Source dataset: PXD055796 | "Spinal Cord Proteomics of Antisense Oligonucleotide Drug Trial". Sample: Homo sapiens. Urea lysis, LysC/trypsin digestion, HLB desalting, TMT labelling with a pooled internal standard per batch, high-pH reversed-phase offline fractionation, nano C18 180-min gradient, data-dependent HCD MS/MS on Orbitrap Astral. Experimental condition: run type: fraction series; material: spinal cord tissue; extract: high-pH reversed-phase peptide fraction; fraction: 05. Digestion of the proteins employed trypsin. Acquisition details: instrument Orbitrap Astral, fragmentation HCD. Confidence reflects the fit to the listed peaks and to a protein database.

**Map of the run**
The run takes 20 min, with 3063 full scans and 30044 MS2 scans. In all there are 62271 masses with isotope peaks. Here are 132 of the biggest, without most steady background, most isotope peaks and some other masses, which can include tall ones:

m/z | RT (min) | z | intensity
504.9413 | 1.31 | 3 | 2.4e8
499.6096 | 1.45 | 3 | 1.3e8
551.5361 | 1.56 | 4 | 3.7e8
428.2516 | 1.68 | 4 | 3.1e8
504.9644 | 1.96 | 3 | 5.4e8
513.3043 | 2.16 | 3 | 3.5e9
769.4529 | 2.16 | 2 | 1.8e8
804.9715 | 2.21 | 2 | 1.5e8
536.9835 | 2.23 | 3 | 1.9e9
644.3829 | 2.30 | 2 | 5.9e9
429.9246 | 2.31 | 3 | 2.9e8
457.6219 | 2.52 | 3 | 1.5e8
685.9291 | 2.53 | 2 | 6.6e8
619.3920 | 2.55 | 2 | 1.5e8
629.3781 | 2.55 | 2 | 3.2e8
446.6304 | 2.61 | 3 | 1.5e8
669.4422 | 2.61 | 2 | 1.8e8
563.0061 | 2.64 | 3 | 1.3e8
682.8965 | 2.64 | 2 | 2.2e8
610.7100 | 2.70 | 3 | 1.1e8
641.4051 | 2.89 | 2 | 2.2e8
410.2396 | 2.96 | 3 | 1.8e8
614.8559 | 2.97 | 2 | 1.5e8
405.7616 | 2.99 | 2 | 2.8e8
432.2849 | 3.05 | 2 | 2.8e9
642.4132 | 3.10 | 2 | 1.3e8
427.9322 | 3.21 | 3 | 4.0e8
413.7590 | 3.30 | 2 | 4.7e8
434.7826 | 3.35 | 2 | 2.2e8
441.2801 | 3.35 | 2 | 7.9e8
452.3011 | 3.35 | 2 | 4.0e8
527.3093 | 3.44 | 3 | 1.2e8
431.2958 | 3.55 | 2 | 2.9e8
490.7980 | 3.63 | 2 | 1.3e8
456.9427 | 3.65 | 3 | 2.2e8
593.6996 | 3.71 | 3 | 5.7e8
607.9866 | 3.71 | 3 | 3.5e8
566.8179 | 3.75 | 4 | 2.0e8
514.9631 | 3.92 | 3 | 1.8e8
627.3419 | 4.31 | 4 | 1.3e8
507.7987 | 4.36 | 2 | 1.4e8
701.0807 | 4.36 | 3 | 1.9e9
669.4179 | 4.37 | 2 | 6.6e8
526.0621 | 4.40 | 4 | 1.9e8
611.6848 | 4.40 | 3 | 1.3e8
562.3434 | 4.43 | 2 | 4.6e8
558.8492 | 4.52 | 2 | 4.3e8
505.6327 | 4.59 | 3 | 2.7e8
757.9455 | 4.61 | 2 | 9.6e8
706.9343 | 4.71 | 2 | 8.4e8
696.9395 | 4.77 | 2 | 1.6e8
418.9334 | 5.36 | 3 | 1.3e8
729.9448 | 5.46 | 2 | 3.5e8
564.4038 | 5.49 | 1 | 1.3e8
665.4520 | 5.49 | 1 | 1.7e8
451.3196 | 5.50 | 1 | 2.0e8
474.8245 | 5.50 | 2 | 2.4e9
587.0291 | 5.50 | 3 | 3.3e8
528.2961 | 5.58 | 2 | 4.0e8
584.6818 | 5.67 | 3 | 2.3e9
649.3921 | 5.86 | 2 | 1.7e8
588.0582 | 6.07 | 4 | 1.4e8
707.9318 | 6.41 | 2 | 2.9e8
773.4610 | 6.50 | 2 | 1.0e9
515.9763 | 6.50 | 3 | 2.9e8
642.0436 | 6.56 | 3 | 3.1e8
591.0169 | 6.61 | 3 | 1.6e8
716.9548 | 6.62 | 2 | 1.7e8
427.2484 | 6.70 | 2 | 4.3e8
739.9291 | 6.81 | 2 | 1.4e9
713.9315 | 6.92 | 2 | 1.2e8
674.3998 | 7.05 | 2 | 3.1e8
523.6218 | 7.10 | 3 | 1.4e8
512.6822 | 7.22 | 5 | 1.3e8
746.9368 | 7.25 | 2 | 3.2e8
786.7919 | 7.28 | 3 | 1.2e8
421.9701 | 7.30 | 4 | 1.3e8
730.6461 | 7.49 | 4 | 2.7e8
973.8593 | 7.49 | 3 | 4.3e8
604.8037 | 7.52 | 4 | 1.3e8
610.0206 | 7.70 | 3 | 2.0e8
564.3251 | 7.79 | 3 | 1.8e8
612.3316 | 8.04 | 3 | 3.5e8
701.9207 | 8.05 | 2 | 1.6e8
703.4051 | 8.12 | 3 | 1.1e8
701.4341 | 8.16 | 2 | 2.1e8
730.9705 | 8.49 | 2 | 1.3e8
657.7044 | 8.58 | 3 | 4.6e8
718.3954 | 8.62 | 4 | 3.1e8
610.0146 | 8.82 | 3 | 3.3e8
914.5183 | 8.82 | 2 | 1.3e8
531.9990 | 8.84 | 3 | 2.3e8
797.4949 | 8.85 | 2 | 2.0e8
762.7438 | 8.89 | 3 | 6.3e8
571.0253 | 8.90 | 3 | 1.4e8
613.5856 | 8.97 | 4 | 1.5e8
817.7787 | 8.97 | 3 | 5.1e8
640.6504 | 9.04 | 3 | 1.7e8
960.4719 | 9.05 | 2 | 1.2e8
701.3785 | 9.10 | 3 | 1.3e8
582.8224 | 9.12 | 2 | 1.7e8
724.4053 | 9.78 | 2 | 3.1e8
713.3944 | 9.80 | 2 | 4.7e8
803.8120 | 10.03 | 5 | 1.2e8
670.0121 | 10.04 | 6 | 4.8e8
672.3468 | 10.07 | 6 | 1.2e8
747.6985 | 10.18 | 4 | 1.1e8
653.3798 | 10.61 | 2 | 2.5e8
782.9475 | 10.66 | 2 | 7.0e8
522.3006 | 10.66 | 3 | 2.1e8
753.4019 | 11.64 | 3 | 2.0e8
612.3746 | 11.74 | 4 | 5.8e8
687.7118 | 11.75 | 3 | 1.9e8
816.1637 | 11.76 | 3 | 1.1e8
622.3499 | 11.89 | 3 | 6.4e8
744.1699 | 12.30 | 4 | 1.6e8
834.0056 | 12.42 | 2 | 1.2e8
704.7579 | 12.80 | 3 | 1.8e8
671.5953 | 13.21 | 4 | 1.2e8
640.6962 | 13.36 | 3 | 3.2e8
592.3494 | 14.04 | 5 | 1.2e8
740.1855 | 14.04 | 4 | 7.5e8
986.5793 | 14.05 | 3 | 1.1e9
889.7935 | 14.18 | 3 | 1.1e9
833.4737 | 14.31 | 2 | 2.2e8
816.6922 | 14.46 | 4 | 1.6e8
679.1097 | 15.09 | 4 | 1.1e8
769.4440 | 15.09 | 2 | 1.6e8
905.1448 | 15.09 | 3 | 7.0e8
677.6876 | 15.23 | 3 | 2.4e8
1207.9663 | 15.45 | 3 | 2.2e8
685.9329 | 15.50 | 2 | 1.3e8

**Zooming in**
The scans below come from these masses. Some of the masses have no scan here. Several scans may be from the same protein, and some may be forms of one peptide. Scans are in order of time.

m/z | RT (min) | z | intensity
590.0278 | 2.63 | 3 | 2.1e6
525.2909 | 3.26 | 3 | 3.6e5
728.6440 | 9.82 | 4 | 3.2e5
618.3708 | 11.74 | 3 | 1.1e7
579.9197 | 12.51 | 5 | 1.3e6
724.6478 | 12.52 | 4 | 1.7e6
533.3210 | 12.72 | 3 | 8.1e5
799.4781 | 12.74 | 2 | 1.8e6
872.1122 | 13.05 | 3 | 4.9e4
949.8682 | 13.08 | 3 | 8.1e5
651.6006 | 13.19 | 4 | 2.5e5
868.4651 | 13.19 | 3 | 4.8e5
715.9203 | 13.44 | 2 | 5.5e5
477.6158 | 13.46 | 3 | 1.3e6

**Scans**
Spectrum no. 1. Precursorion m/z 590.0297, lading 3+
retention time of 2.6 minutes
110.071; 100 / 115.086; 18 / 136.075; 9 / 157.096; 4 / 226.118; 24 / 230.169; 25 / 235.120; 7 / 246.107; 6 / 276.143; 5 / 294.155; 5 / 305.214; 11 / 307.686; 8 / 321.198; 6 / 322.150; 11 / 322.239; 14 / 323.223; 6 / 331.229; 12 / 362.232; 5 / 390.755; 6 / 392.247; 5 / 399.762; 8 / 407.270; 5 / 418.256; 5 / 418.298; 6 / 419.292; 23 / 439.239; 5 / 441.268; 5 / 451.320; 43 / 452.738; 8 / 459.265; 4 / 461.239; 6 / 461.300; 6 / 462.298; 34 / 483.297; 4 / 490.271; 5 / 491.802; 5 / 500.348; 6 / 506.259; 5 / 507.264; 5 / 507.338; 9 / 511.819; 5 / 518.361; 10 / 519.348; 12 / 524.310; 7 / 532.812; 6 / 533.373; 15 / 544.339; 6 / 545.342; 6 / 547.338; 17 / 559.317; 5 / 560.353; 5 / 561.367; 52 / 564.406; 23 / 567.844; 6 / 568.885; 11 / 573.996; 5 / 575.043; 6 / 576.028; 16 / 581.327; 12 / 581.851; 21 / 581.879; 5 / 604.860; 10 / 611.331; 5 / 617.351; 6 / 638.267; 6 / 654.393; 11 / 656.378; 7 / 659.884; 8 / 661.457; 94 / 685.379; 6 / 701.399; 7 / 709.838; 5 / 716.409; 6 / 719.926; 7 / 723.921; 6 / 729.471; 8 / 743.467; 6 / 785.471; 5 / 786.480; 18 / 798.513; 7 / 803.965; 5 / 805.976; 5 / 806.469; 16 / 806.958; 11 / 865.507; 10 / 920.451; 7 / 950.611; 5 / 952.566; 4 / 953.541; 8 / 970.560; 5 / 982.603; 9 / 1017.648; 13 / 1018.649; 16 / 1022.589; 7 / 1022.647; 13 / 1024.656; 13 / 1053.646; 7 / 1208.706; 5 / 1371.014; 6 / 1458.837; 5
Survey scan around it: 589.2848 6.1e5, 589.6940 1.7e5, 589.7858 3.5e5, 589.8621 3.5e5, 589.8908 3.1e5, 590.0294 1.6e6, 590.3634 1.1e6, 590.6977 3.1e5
Candidate: [TMTpro]-R[Deamidated]VPQPSHPLK[TMTpro]
Confidence: 99%
Lower-ranked matches: none
Annotation: imm H at 110.07 | int. PQ at 226.12 | int. HP at 235.12 | whole tag at 305.21 | b3-NH3^2+ at 321.20 | int. PSH at 322.15 | y3^2+ at 331.23 | y4^2+ at 399.76 | y1 at 451.32 | b1 at 462.30 | y6-NH3^2+ at 483.30 | y6^2+ at 491.80 | a2 at 533.37 | b2-NH3 at 544.34 | b2 at 561.37 | y2 at 564.41 | y3 at 661.46 | b4 at 786.48 | y4 at 798.51 | b5-H2O at 865.51 | b6-H2O at 952.57 | b6-NH3 at 953.54 | b6 at 970.56 | y6 at 982.60

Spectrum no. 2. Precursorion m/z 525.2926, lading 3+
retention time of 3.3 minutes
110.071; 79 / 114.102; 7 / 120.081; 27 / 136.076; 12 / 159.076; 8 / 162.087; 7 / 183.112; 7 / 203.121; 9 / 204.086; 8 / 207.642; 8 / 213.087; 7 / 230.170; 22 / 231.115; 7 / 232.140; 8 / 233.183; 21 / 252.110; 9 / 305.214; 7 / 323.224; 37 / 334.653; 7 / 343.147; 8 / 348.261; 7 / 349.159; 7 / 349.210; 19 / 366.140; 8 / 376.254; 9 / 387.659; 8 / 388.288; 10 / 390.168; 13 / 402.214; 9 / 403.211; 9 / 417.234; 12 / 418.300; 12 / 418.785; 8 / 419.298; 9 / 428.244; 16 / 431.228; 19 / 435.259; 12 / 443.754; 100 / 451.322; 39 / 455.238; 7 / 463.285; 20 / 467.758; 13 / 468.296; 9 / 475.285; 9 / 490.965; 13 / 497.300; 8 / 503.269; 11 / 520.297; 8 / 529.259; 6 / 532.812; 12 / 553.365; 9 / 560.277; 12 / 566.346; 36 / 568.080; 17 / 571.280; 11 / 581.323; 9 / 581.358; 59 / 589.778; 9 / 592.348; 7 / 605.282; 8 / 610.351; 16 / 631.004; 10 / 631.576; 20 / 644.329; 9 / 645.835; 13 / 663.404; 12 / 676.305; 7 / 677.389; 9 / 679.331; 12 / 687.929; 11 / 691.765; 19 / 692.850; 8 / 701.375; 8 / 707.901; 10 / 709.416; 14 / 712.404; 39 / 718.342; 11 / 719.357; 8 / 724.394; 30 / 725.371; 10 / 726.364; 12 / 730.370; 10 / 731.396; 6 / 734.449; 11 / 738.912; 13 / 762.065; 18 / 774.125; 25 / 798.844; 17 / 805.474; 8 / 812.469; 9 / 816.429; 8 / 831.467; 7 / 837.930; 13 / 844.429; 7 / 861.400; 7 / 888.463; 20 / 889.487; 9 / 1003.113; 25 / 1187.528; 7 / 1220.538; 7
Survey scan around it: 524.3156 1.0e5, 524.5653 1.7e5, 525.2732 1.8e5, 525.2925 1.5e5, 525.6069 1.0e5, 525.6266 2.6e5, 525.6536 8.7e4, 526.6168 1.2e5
Candidate: [TMTpro]-ASFNHFDK[TMTpro]
Confidence: 90%
Lower-ranked matches: none
Annotation: imm H at 110.07 | imm F at 120.08 | whole tag at 305.21 | a1 at 348.26 | b1 at 376.25 | y4-NH3^2+ at 417.23 | b5^2+ at 431.23 | y1 at 451.32 | b2 at 463.29 | y2 at 566.35 | b3-H2O at 592.35 | b3 at 610.35 | b4 at 724.39 | b5-NH3 at 844.43

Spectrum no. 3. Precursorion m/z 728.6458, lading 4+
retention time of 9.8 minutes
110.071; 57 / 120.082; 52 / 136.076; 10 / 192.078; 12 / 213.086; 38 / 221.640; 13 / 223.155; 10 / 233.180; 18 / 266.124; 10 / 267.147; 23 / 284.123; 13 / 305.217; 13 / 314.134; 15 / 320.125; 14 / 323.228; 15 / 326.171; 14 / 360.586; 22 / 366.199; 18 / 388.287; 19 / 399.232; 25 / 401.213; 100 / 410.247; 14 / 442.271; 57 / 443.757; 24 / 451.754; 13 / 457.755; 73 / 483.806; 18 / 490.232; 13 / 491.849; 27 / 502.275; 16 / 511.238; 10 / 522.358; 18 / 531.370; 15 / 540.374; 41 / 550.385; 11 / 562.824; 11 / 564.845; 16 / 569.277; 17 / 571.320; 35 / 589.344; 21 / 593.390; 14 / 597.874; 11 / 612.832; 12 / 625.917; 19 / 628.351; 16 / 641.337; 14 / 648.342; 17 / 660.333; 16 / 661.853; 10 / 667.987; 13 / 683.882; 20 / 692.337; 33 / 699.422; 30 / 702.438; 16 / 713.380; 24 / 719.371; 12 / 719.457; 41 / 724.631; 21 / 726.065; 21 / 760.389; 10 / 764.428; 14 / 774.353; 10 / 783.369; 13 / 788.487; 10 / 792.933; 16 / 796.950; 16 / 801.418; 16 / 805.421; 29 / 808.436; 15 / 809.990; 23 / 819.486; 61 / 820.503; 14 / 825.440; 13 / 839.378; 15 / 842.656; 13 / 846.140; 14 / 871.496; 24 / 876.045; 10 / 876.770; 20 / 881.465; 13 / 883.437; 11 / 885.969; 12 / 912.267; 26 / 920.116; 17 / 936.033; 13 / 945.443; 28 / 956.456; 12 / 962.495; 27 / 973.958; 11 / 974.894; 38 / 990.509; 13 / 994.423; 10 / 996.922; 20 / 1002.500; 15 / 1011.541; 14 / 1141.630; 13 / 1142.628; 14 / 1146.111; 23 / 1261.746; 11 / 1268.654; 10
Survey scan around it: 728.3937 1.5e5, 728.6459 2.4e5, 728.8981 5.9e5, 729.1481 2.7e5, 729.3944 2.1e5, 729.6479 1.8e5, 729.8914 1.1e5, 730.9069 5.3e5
Candidate: [TMTpro]-HFPDILNM[Oxidation]PSELQHLPEAAK[TMTpro]
Confidence: 90%
Lower-ranked matches: none
Annotation: imm H at 110.07 | imm F at 120.08 | b1^2+ at 221.64 | int. PSE at 314.13 | int. PDI at 326.17 | b4^2+ at 401.21 | y5^2+ at 410.25 | b1 at 442.27 | b5^2+ at 457.76 | y2 at 522.36 | b7^2+ at 571.32 | b2 at 589.34 | y3 at 593.39 | int. PSELQH at 692.34 | b4 at 801.42 | y5 at 819.49 | y13^2+ at 885.97 | b7 at 1141.63 | b7 M+1 at 1142.63

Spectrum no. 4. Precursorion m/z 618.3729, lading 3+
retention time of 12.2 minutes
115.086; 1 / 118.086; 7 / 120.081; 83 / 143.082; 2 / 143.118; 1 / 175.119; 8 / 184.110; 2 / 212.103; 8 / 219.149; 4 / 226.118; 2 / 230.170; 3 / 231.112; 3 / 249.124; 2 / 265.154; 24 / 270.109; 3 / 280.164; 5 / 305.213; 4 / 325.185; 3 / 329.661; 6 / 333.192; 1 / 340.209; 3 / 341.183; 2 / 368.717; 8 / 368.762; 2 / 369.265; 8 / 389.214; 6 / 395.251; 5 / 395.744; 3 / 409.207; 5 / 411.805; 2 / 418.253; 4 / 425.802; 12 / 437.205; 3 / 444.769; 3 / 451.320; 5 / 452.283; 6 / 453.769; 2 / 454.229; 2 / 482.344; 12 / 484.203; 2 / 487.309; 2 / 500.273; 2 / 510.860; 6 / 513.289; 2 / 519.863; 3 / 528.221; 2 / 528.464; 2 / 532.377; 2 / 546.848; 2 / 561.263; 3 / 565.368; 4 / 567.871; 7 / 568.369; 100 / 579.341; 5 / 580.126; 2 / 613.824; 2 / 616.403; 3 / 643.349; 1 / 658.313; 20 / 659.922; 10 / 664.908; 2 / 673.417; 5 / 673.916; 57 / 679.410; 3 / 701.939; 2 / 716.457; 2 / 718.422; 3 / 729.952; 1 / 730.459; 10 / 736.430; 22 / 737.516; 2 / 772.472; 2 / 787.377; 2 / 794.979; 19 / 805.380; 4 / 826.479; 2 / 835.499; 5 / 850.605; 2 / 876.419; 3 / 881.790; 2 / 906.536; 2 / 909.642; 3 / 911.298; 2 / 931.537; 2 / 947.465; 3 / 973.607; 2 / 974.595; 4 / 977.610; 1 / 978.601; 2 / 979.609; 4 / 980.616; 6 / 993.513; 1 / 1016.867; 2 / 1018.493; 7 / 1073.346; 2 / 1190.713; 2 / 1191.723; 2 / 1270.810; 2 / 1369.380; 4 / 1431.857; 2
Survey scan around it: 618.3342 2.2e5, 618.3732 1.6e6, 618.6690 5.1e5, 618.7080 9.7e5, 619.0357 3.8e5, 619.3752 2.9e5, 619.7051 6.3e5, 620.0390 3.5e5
Candidate: not identified

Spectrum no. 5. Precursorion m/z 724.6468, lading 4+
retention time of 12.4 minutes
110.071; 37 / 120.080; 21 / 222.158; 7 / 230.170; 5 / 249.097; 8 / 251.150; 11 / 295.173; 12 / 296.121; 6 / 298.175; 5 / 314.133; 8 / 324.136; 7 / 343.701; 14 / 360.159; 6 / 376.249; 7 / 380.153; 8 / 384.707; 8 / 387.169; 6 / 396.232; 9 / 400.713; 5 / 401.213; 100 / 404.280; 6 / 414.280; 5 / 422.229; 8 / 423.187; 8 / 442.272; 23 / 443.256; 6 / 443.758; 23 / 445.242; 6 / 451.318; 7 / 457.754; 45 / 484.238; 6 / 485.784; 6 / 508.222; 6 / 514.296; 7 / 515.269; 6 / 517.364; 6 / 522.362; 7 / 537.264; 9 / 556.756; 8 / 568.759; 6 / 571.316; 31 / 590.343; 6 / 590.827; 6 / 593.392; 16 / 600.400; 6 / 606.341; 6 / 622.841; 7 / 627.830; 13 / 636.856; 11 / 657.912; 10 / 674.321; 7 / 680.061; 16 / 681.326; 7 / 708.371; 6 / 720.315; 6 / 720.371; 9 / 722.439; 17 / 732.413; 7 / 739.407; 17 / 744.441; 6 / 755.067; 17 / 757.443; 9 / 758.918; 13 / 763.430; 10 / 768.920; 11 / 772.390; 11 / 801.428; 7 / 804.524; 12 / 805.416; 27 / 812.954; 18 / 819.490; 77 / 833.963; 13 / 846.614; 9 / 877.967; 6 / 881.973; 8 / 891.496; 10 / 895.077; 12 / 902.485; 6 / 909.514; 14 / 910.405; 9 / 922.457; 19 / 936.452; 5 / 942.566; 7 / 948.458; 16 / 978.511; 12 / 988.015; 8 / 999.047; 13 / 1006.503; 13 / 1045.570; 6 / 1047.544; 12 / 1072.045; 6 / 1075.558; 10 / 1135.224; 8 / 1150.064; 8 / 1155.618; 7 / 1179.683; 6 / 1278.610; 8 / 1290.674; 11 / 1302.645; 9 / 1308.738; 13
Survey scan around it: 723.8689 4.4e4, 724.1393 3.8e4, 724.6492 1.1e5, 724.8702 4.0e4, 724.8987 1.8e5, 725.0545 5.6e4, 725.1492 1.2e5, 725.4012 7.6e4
Against scan 3, the neutral mass is about 16.00 Da lighter. Shared peaks include scan 3's b1, b4, b4^2+, b5^2+, b7^2+, y2, y3 and y5. Shifted by that mass, divided by the ion's charge: scan 3's y13^2+ to 877.97.
Candidate: [TMTpro]-HFPDILNMPSELQHLPEAAK[TMTpro]
Confidence: 99%
Lower-ranked matches: none
Annotation: imm H at 110.07 | imm F at 120.08 | b2^2+ at 295.17 | int. PSE-H2O at 296.12 | int. PSE at 314.13 | b3^2+ at 343.70 | b4^2+ at 401.21 | a1 at 414.28 | b1 at 442.27 | y1 at 451.32 | b5^2+ at 457.75 | b6^2+ at 514.30 | y2 at 522.36 | b7^2+ at 571.32 | y8-H2O^2+ at 590.34 | y8-NH3^2+ at 590.83 | y3 at 593.39 | b8-H2O^2+ at 627.83 | b10-NH3^2+ at 720.37 | y4 at 722.44 | b4 at 801.43 | y5 at 819.49 | y13^2+ at 877.97 | y8-H2O at 1179.68

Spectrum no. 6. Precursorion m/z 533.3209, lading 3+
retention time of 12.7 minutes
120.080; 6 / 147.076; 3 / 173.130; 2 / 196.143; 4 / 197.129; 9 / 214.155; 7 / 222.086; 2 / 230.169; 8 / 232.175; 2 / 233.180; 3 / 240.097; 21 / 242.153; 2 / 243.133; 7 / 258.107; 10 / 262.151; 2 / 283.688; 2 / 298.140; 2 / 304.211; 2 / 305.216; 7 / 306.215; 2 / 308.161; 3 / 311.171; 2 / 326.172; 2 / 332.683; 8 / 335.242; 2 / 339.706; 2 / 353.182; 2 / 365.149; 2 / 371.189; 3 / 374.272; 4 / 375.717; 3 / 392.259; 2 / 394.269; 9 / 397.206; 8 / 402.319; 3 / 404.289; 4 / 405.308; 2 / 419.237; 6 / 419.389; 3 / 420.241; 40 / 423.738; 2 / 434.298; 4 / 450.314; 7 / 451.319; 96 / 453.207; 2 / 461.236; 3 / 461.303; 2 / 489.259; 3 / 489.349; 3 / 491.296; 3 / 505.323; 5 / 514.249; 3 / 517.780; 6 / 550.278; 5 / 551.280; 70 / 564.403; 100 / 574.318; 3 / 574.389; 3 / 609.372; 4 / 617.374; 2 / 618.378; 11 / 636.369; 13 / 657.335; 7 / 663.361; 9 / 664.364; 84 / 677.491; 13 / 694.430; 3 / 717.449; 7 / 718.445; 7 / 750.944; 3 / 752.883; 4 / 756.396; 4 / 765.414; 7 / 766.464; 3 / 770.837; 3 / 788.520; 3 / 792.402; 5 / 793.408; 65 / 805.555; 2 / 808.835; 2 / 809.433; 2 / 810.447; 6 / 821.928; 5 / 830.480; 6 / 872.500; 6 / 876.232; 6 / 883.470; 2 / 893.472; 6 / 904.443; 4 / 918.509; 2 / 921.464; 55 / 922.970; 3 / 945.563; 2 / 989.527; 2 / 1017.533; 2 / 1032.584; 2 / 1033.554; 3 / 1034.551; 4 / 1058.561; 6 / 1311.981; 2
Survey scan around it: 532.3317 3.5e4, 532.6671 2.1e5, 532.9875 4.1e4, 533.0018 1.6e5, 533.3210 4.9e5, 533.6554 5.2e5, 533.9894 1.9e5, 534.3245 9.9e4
Candidate: [TMTpro]-DMLEQLLK[TMTpro]
Confidence: 99%
Lower-ranked matches: none
Annotation: int. EQ-H2O at 240.10 | int. LE at 243.13 | int. EQ at 258.11 | whole tag at 305.22 | int. LEQ-H2O at 353.18 | int. LEQ at 371.19 | b1 at 420.24 | y1 at 451.32 | b2 at 551.28 | y2 at 564.40 | a3 at 636.37 | b3 at 664.36 | y3 at 677.49 | a4 at 765.41 | y4-NH3 at 788.52 | b4 at 793.41 | a5 at 893.47 | b5-NH3 at 904.44 | b5 at 921.46 | b6 at 1034.55

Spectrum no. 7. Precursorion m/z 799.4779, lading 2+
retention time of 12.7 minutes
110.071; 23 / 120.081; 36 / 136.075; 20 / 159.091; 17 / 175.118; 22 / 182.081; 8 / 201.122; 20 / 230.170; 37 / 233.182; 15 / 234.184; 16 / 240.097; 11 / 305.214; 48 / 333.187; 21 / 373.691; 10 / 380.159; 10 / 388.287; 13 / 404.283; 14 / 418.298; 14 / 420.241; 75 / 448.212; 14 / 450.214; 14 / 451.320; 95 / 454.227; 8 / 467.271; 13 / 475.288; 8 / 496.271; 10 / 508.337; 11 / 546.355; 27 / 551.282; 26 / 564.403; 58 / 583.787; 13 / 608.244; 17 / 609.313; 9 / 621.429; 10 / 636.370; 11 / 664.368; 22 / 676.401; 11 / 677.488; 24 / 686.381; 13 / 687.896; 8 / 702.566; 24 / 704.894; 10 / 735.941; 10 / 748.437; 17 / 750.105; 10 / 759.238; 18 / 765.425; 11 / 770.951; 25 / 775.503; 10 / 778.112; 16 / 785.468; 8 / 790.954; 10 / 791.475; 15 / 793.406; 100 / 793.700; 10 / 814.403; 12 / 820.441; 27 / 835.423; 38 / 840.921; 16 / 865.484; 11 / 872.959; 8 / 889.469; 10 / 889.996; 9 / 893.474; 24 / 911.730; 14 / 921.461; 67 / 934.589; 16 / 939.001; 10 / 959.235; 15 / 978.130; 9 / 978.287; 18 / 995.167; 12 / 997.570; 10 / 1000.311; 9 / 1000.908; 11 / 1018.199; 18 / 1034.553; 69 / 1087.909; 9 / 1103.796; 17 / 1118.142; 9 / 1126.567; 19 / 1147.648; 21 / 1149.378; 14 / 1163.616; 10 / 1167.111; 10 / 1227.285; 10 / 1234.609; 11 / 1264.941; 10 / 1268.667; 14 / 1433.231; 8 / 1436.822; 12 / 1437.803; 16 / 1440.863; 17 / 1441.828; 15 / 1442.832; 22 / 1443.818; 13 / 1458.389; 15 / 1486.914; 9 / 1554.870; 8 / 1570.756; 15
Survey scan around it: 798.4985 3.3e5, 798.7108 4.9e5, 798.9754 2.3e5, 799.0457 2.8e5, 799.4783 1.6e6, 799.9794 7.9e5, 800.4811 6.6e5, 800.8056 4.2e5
Same neutral mass as scan 6, at another charge and at about the same time. Recurring here: that scan's b2, b3, b4, b5, b6, y1, y2 and y3.
Candidate: [TMTpro]-DMLEQLLK[TMTpro]
Confidence: 99%
Lower-ranked matches: none
Annotation: whole tag at 305.21 | b1 at 420.24 | y1 at 451.32 | b2 at 551.28 | y2 at 564.40 | a3 at 636.37 | b3 at 664.37 | y3 at 677.49 | precursor-NH3^2+ at 790.95 | b4 at 793.41 | a5 at 893.47 | b5 at 921.46 | y5 at 934.59 | b6 at 1034.55 | b7 at 1147.65

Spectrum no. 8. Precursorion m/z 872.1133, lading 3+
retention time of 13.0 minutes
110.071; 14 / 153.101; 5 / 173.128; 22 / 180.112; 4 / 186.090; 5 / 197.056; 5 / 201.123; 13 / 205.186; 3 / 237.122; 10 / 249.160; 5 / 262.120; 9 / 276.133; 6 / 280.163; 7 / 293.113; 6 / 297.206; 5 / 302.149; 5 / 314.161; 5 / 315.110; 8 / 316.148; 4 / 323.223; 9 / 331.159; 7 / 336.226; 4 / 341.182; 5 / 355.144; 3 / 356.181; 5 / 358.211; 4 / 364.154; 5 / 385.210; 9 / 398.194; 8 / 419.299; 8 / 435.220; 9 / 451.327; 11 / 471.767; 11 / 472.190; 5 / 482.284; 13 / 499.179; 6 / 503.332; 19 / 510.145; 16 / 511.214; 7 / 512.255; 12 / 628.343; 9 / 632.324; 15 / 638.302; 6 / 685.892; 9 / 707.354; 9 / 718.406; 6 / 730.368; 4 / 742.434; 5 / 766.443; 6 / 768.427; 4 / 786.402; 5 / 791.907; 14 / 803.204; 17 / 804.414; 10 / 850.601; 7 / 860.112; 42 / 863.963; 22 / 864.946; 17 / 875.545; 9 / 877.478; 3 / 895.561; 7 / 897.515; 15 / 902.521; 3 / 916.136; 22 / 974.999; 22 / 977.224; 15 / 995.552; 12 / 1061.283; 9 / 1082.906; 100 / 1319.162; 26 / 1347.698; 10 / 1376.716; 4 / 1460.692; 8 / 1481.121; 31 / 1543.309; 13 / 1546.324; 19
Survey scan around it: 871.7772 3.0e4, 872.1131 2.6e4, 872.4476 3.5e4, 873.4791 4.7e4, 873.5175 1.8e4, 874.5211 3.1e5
Candidate: no confident match

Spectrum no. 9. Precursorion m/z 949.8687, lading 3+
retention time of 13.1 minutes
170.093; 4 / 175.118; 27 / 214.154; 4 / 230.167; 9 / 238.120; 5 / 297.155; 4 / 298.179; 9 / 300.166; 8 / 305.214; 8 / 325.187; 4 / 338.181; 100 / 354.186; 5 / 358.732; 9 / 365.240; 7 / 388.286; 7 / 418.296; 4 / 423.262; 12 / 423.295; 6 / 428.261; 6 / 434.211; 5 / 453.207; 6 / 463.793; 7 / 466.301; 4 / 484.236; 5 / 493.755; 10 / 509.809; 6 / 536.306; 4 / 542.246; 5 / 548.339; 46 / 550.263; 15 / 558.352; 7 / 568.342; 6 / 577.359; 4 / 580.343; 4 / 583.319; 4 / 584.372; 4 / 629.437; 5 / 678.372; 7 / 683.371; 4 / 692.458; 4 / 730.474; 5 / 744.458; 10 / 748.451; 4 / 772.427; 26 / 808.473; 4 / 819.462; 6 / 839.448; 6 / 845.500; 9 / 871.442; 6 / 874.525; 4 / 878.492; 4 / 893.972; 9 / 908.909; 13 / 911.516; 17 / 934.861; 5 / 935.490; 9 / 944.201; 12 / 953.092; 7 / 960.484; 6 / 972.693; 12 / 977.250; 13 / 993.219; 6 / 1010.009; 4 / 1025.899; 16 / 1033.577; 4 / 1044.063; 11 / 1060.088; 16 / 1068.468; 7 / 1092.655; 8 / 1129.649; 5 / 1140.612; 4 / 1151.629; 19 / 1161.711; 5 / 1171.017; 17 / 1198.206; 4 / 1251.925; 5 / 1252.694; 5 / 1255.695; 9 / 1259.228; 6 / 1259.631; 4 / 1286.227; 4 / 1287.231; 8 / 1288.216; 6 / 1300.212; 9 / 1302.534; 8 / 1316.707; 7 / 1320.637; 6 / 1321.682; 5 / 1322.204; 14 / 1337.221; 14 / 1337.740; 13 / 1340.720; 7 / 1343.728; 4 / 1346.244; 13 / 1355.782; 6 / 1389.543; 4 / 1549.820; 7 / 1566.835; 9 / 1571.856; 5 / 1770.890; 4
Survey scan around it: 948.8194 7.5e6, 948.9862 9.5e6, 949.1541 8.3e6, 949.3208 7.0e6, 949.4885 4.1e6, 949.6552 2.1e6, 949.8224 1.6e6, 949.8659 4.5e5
Candidate: DK[TMTpro]PVTVVQSIGTEVIGTLRPDYR
Confidence: 80%
Lower-ranked matches: none
Annotation: y1 at 175.12 | int. PVT at 298.18 | whole tag at 305.21 | y2 at 338.18 | b5^2+ at 423.26 | int. GTLR at 428.26 | y3 at 453.21 | b6-H2O^2+ at 463.79 | b2 at 548.34 | y4 at 550.26 | b8-H2O^2+ at 577.36 | int. K[TMTpro]PVT at 730.47 | b4 at 744.46 | y6 at 819.46 | b5 at 845.50 | y16-H2O^2+ at 893.97 | precursor-NH3^3+ at 944.20 | y8-NH3 at 960.48 | y19-NH3^2+ at 1044.06 | b20^2+ at 1198.21 | b21^2+ at 1255.70 | b22^2+ at 1337.22 | y14-H2O at 1571.86

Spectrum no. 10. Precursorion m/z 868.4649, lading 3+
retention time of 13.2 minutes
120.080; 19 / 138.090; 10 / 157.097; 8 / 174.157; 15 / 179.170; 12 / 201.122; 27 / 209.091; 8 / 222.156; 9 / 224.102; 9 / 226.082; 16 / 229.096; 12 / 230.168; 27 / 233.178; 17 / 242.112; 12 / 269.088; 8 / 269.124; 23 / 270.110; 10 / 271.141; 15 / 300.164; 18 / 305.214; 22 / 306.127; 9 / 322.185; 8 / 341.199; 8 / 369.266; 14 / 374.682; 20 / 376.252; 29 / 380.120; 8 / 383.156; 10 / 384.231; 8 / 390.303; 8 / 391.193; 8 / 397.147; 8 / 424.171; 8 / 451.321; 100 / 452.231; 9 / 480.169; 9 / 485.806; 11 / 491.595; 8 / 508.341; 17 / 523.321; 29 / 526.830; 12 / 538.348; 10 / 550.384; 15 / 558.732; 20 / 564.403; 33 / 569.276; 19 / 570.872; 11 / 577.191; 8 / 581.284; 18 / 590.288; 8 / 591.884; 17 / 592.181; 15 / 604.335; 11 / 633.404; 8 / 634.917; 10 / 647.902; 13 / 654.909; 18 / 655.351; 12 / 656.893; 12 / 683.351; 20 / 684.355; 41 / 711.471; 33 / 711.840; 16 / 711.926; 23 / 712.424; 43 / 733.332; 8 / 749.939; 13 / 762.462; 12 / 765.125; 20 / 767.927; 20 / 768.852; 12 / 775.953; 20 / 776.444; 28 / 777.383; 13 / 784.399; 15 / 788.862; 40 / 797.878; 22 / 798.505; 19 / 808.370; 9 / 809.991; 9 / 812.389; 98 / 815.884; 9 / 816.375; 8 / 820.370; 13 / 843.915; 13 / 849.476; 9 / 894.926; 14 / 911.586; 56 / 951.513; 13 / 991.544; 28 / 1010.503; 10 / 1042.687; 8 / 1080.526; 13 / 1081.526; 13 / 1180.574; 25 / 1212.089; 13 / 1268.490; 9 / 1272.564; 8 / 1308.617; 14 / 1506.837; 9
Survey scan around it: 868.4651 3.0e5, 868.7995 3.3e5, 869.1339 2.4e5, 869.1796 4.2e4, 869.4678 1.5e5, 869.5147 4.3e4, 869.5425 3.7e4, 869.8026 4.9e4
Candidate: [TMTpro]-AFC[Carbamidomethyl]EPGNVENNGVLSFIK[TMTpro]
Confidence: 99%
Lower-ranked matches: none
Annotation: imm F at 120.08 | int. PGN at 269.12 | int. GNV at 271.14 | whole tag at 305.21 | b1 at 376.25 | y1 at 451.32 | b2 at 523.32 | y2 at 564.40 | a3 at 655.35 | b3 at 683.35 | y3 at 711.47 | a4 at 784.40 | y4 at 798.51 | b4 at 812.39 | y5 at 911.59 | b9 at 1308.62 | y11-NH3 at 1506.84

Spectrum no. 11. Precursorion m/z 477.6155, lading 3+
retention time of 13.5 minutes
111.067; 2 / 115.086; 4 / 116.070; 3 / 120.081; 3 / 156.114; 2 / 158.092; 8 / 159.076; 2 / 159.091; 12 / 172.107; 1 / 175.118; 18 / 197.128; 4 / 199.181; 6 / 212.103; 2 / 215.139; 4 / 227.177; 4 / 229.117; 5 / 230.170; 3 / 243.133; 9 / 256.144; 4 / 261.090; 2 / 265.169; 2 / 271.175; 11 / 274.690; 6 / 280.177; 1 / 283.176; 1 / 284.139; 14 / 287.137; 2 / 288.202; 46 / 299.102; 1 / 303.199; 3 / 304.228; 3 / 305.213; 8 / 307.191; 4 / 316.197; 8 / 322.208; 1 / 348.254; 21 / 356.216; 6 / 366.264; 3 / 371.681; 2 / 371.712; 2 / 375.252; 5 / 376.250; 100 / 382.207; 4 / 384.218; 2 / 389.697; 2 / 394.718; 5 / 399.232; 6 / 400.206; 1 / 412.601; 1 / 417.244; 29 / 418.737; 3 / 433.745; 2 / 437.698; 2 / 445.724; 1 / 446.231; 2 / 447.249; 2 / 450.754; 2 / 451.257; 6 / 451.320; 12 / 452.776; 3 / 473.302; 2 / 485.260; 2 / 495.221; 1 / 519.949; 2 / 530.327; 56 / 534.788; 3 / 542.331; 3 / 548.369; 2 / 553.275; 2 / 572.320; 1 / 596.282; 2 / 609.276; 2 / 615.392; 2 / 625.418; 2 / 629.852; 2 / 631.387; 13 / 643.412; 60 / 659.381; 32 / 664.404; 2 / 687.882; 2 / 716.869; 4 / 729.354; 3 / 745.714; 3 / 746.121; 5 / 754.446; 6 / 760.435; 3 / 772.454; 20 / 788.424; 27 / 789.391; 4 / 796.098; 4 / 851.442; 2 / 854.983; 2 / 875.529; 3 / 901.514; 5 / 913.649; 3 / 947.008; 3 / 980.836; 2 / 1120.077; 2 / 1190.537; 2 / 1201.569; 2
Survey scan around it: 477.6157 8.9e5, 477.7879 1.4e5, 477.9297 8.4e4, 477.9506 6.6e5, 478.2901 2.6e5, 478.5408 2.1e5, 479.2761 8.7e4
Candidate: [TMTpro]-APWELLELR
Confidence: 99%
Lower-ranked matches: none
Annotation: y1-NH3 at 158.09 | imm W at 159.09 | y1 at 175.12 | int. EL-CO at 215.14 | int. EL at 243.13 | int. PW-CO at 256.14 | y2-NH3 at 271.18 | int. PW at 284.14 | y2 at 288.20 | whole tag at 305.21 | y5^2+ at 322.21 | a1 at 348.25 | int. ELL at 356.22 | b1 at 376.25 | y3-H2O at 399.23 | y3 at 417.24 | b2 at 473.30 | int. ELLE at 485.26 | y4 at 530.33 | a3 at 631.39 | y5 at 643.41 | b3 at 659.38 | y6-H2O at 754.45 | y6 at 772.45 | b4 at 788.42 | b5 at 901.51

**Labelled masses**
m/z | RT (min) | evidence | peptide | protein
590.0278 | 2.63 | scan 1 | [TMTpro]-R[Deamidated]VPQPSHPLK[TMTpro] | DAAM2
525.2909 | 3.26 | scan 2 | [TMTpro]-ASFNHFDK[TMTpro] | ACTN4
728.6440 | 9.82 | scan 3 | [TMTpro]-HFPDILNM[Oxidation]PSELQHLPEAAK[TMTpro] | DAAM2
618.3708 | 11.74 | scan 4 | no label | -
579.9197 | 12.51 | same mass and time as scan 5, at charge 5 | [TMTpro]-HFPDILNMPSELQHLPEAAK[TMTpro] | DAAM2
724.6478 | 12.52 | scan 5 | [TMTpro]-HFPDILNMPSELQHLPEAAK[TMTpro] | DAAM2
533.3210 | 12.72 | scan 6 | [TMTpro]-DMLEQLLK[TMTpro] | DAAM2 (or a close relative)
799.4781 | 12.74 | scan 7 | [TMTpro]-DMLEQLLK[TMTpro] | DAAM2 (or a close relative)
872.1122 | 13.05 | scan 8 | no label | -
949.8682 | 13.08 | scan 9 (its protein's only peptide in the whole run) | DK[TMTpro]PVTVVQSIGTEVIGTLRPDYR (uncertain) | HEPACAM, if the peptide is right (rests on one peptide)
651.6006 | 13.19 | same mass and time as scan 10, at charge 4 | [TMTpro]-AFC[Carbamidomethyl]EPGNVENNGVLSFIK[TMTpro] | YARS1
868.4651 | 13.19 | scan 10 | [TMTpro]-AFC[Carbamidomethyl]EPGNVENNGVLSFIK[TMTpro] | YARS1
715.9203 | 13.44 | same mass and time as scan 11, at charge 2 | [TMTpro]-APWELLELR | YARS1
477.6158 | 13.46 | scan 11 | [TMTpro]-APWELLELR | YARS1

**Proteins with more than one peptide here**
- Scans 1, 3, 5, 6 and 7: 3 peptides of Disheveled-associated activator of morphogenesis 2 (DAAM2, Q86T65). These scans cover residues 597-606, 711-718 and 852-871 of its 1068 residues. 1 of the peptides could also come from a close relative.
- Scans 10 and 11: 2 peptides of Tyrosine--tRNA ligase, cytoplasmic (YARS1, P54577). These scans cover residues 85-93 and 248-265 of its 528 residues.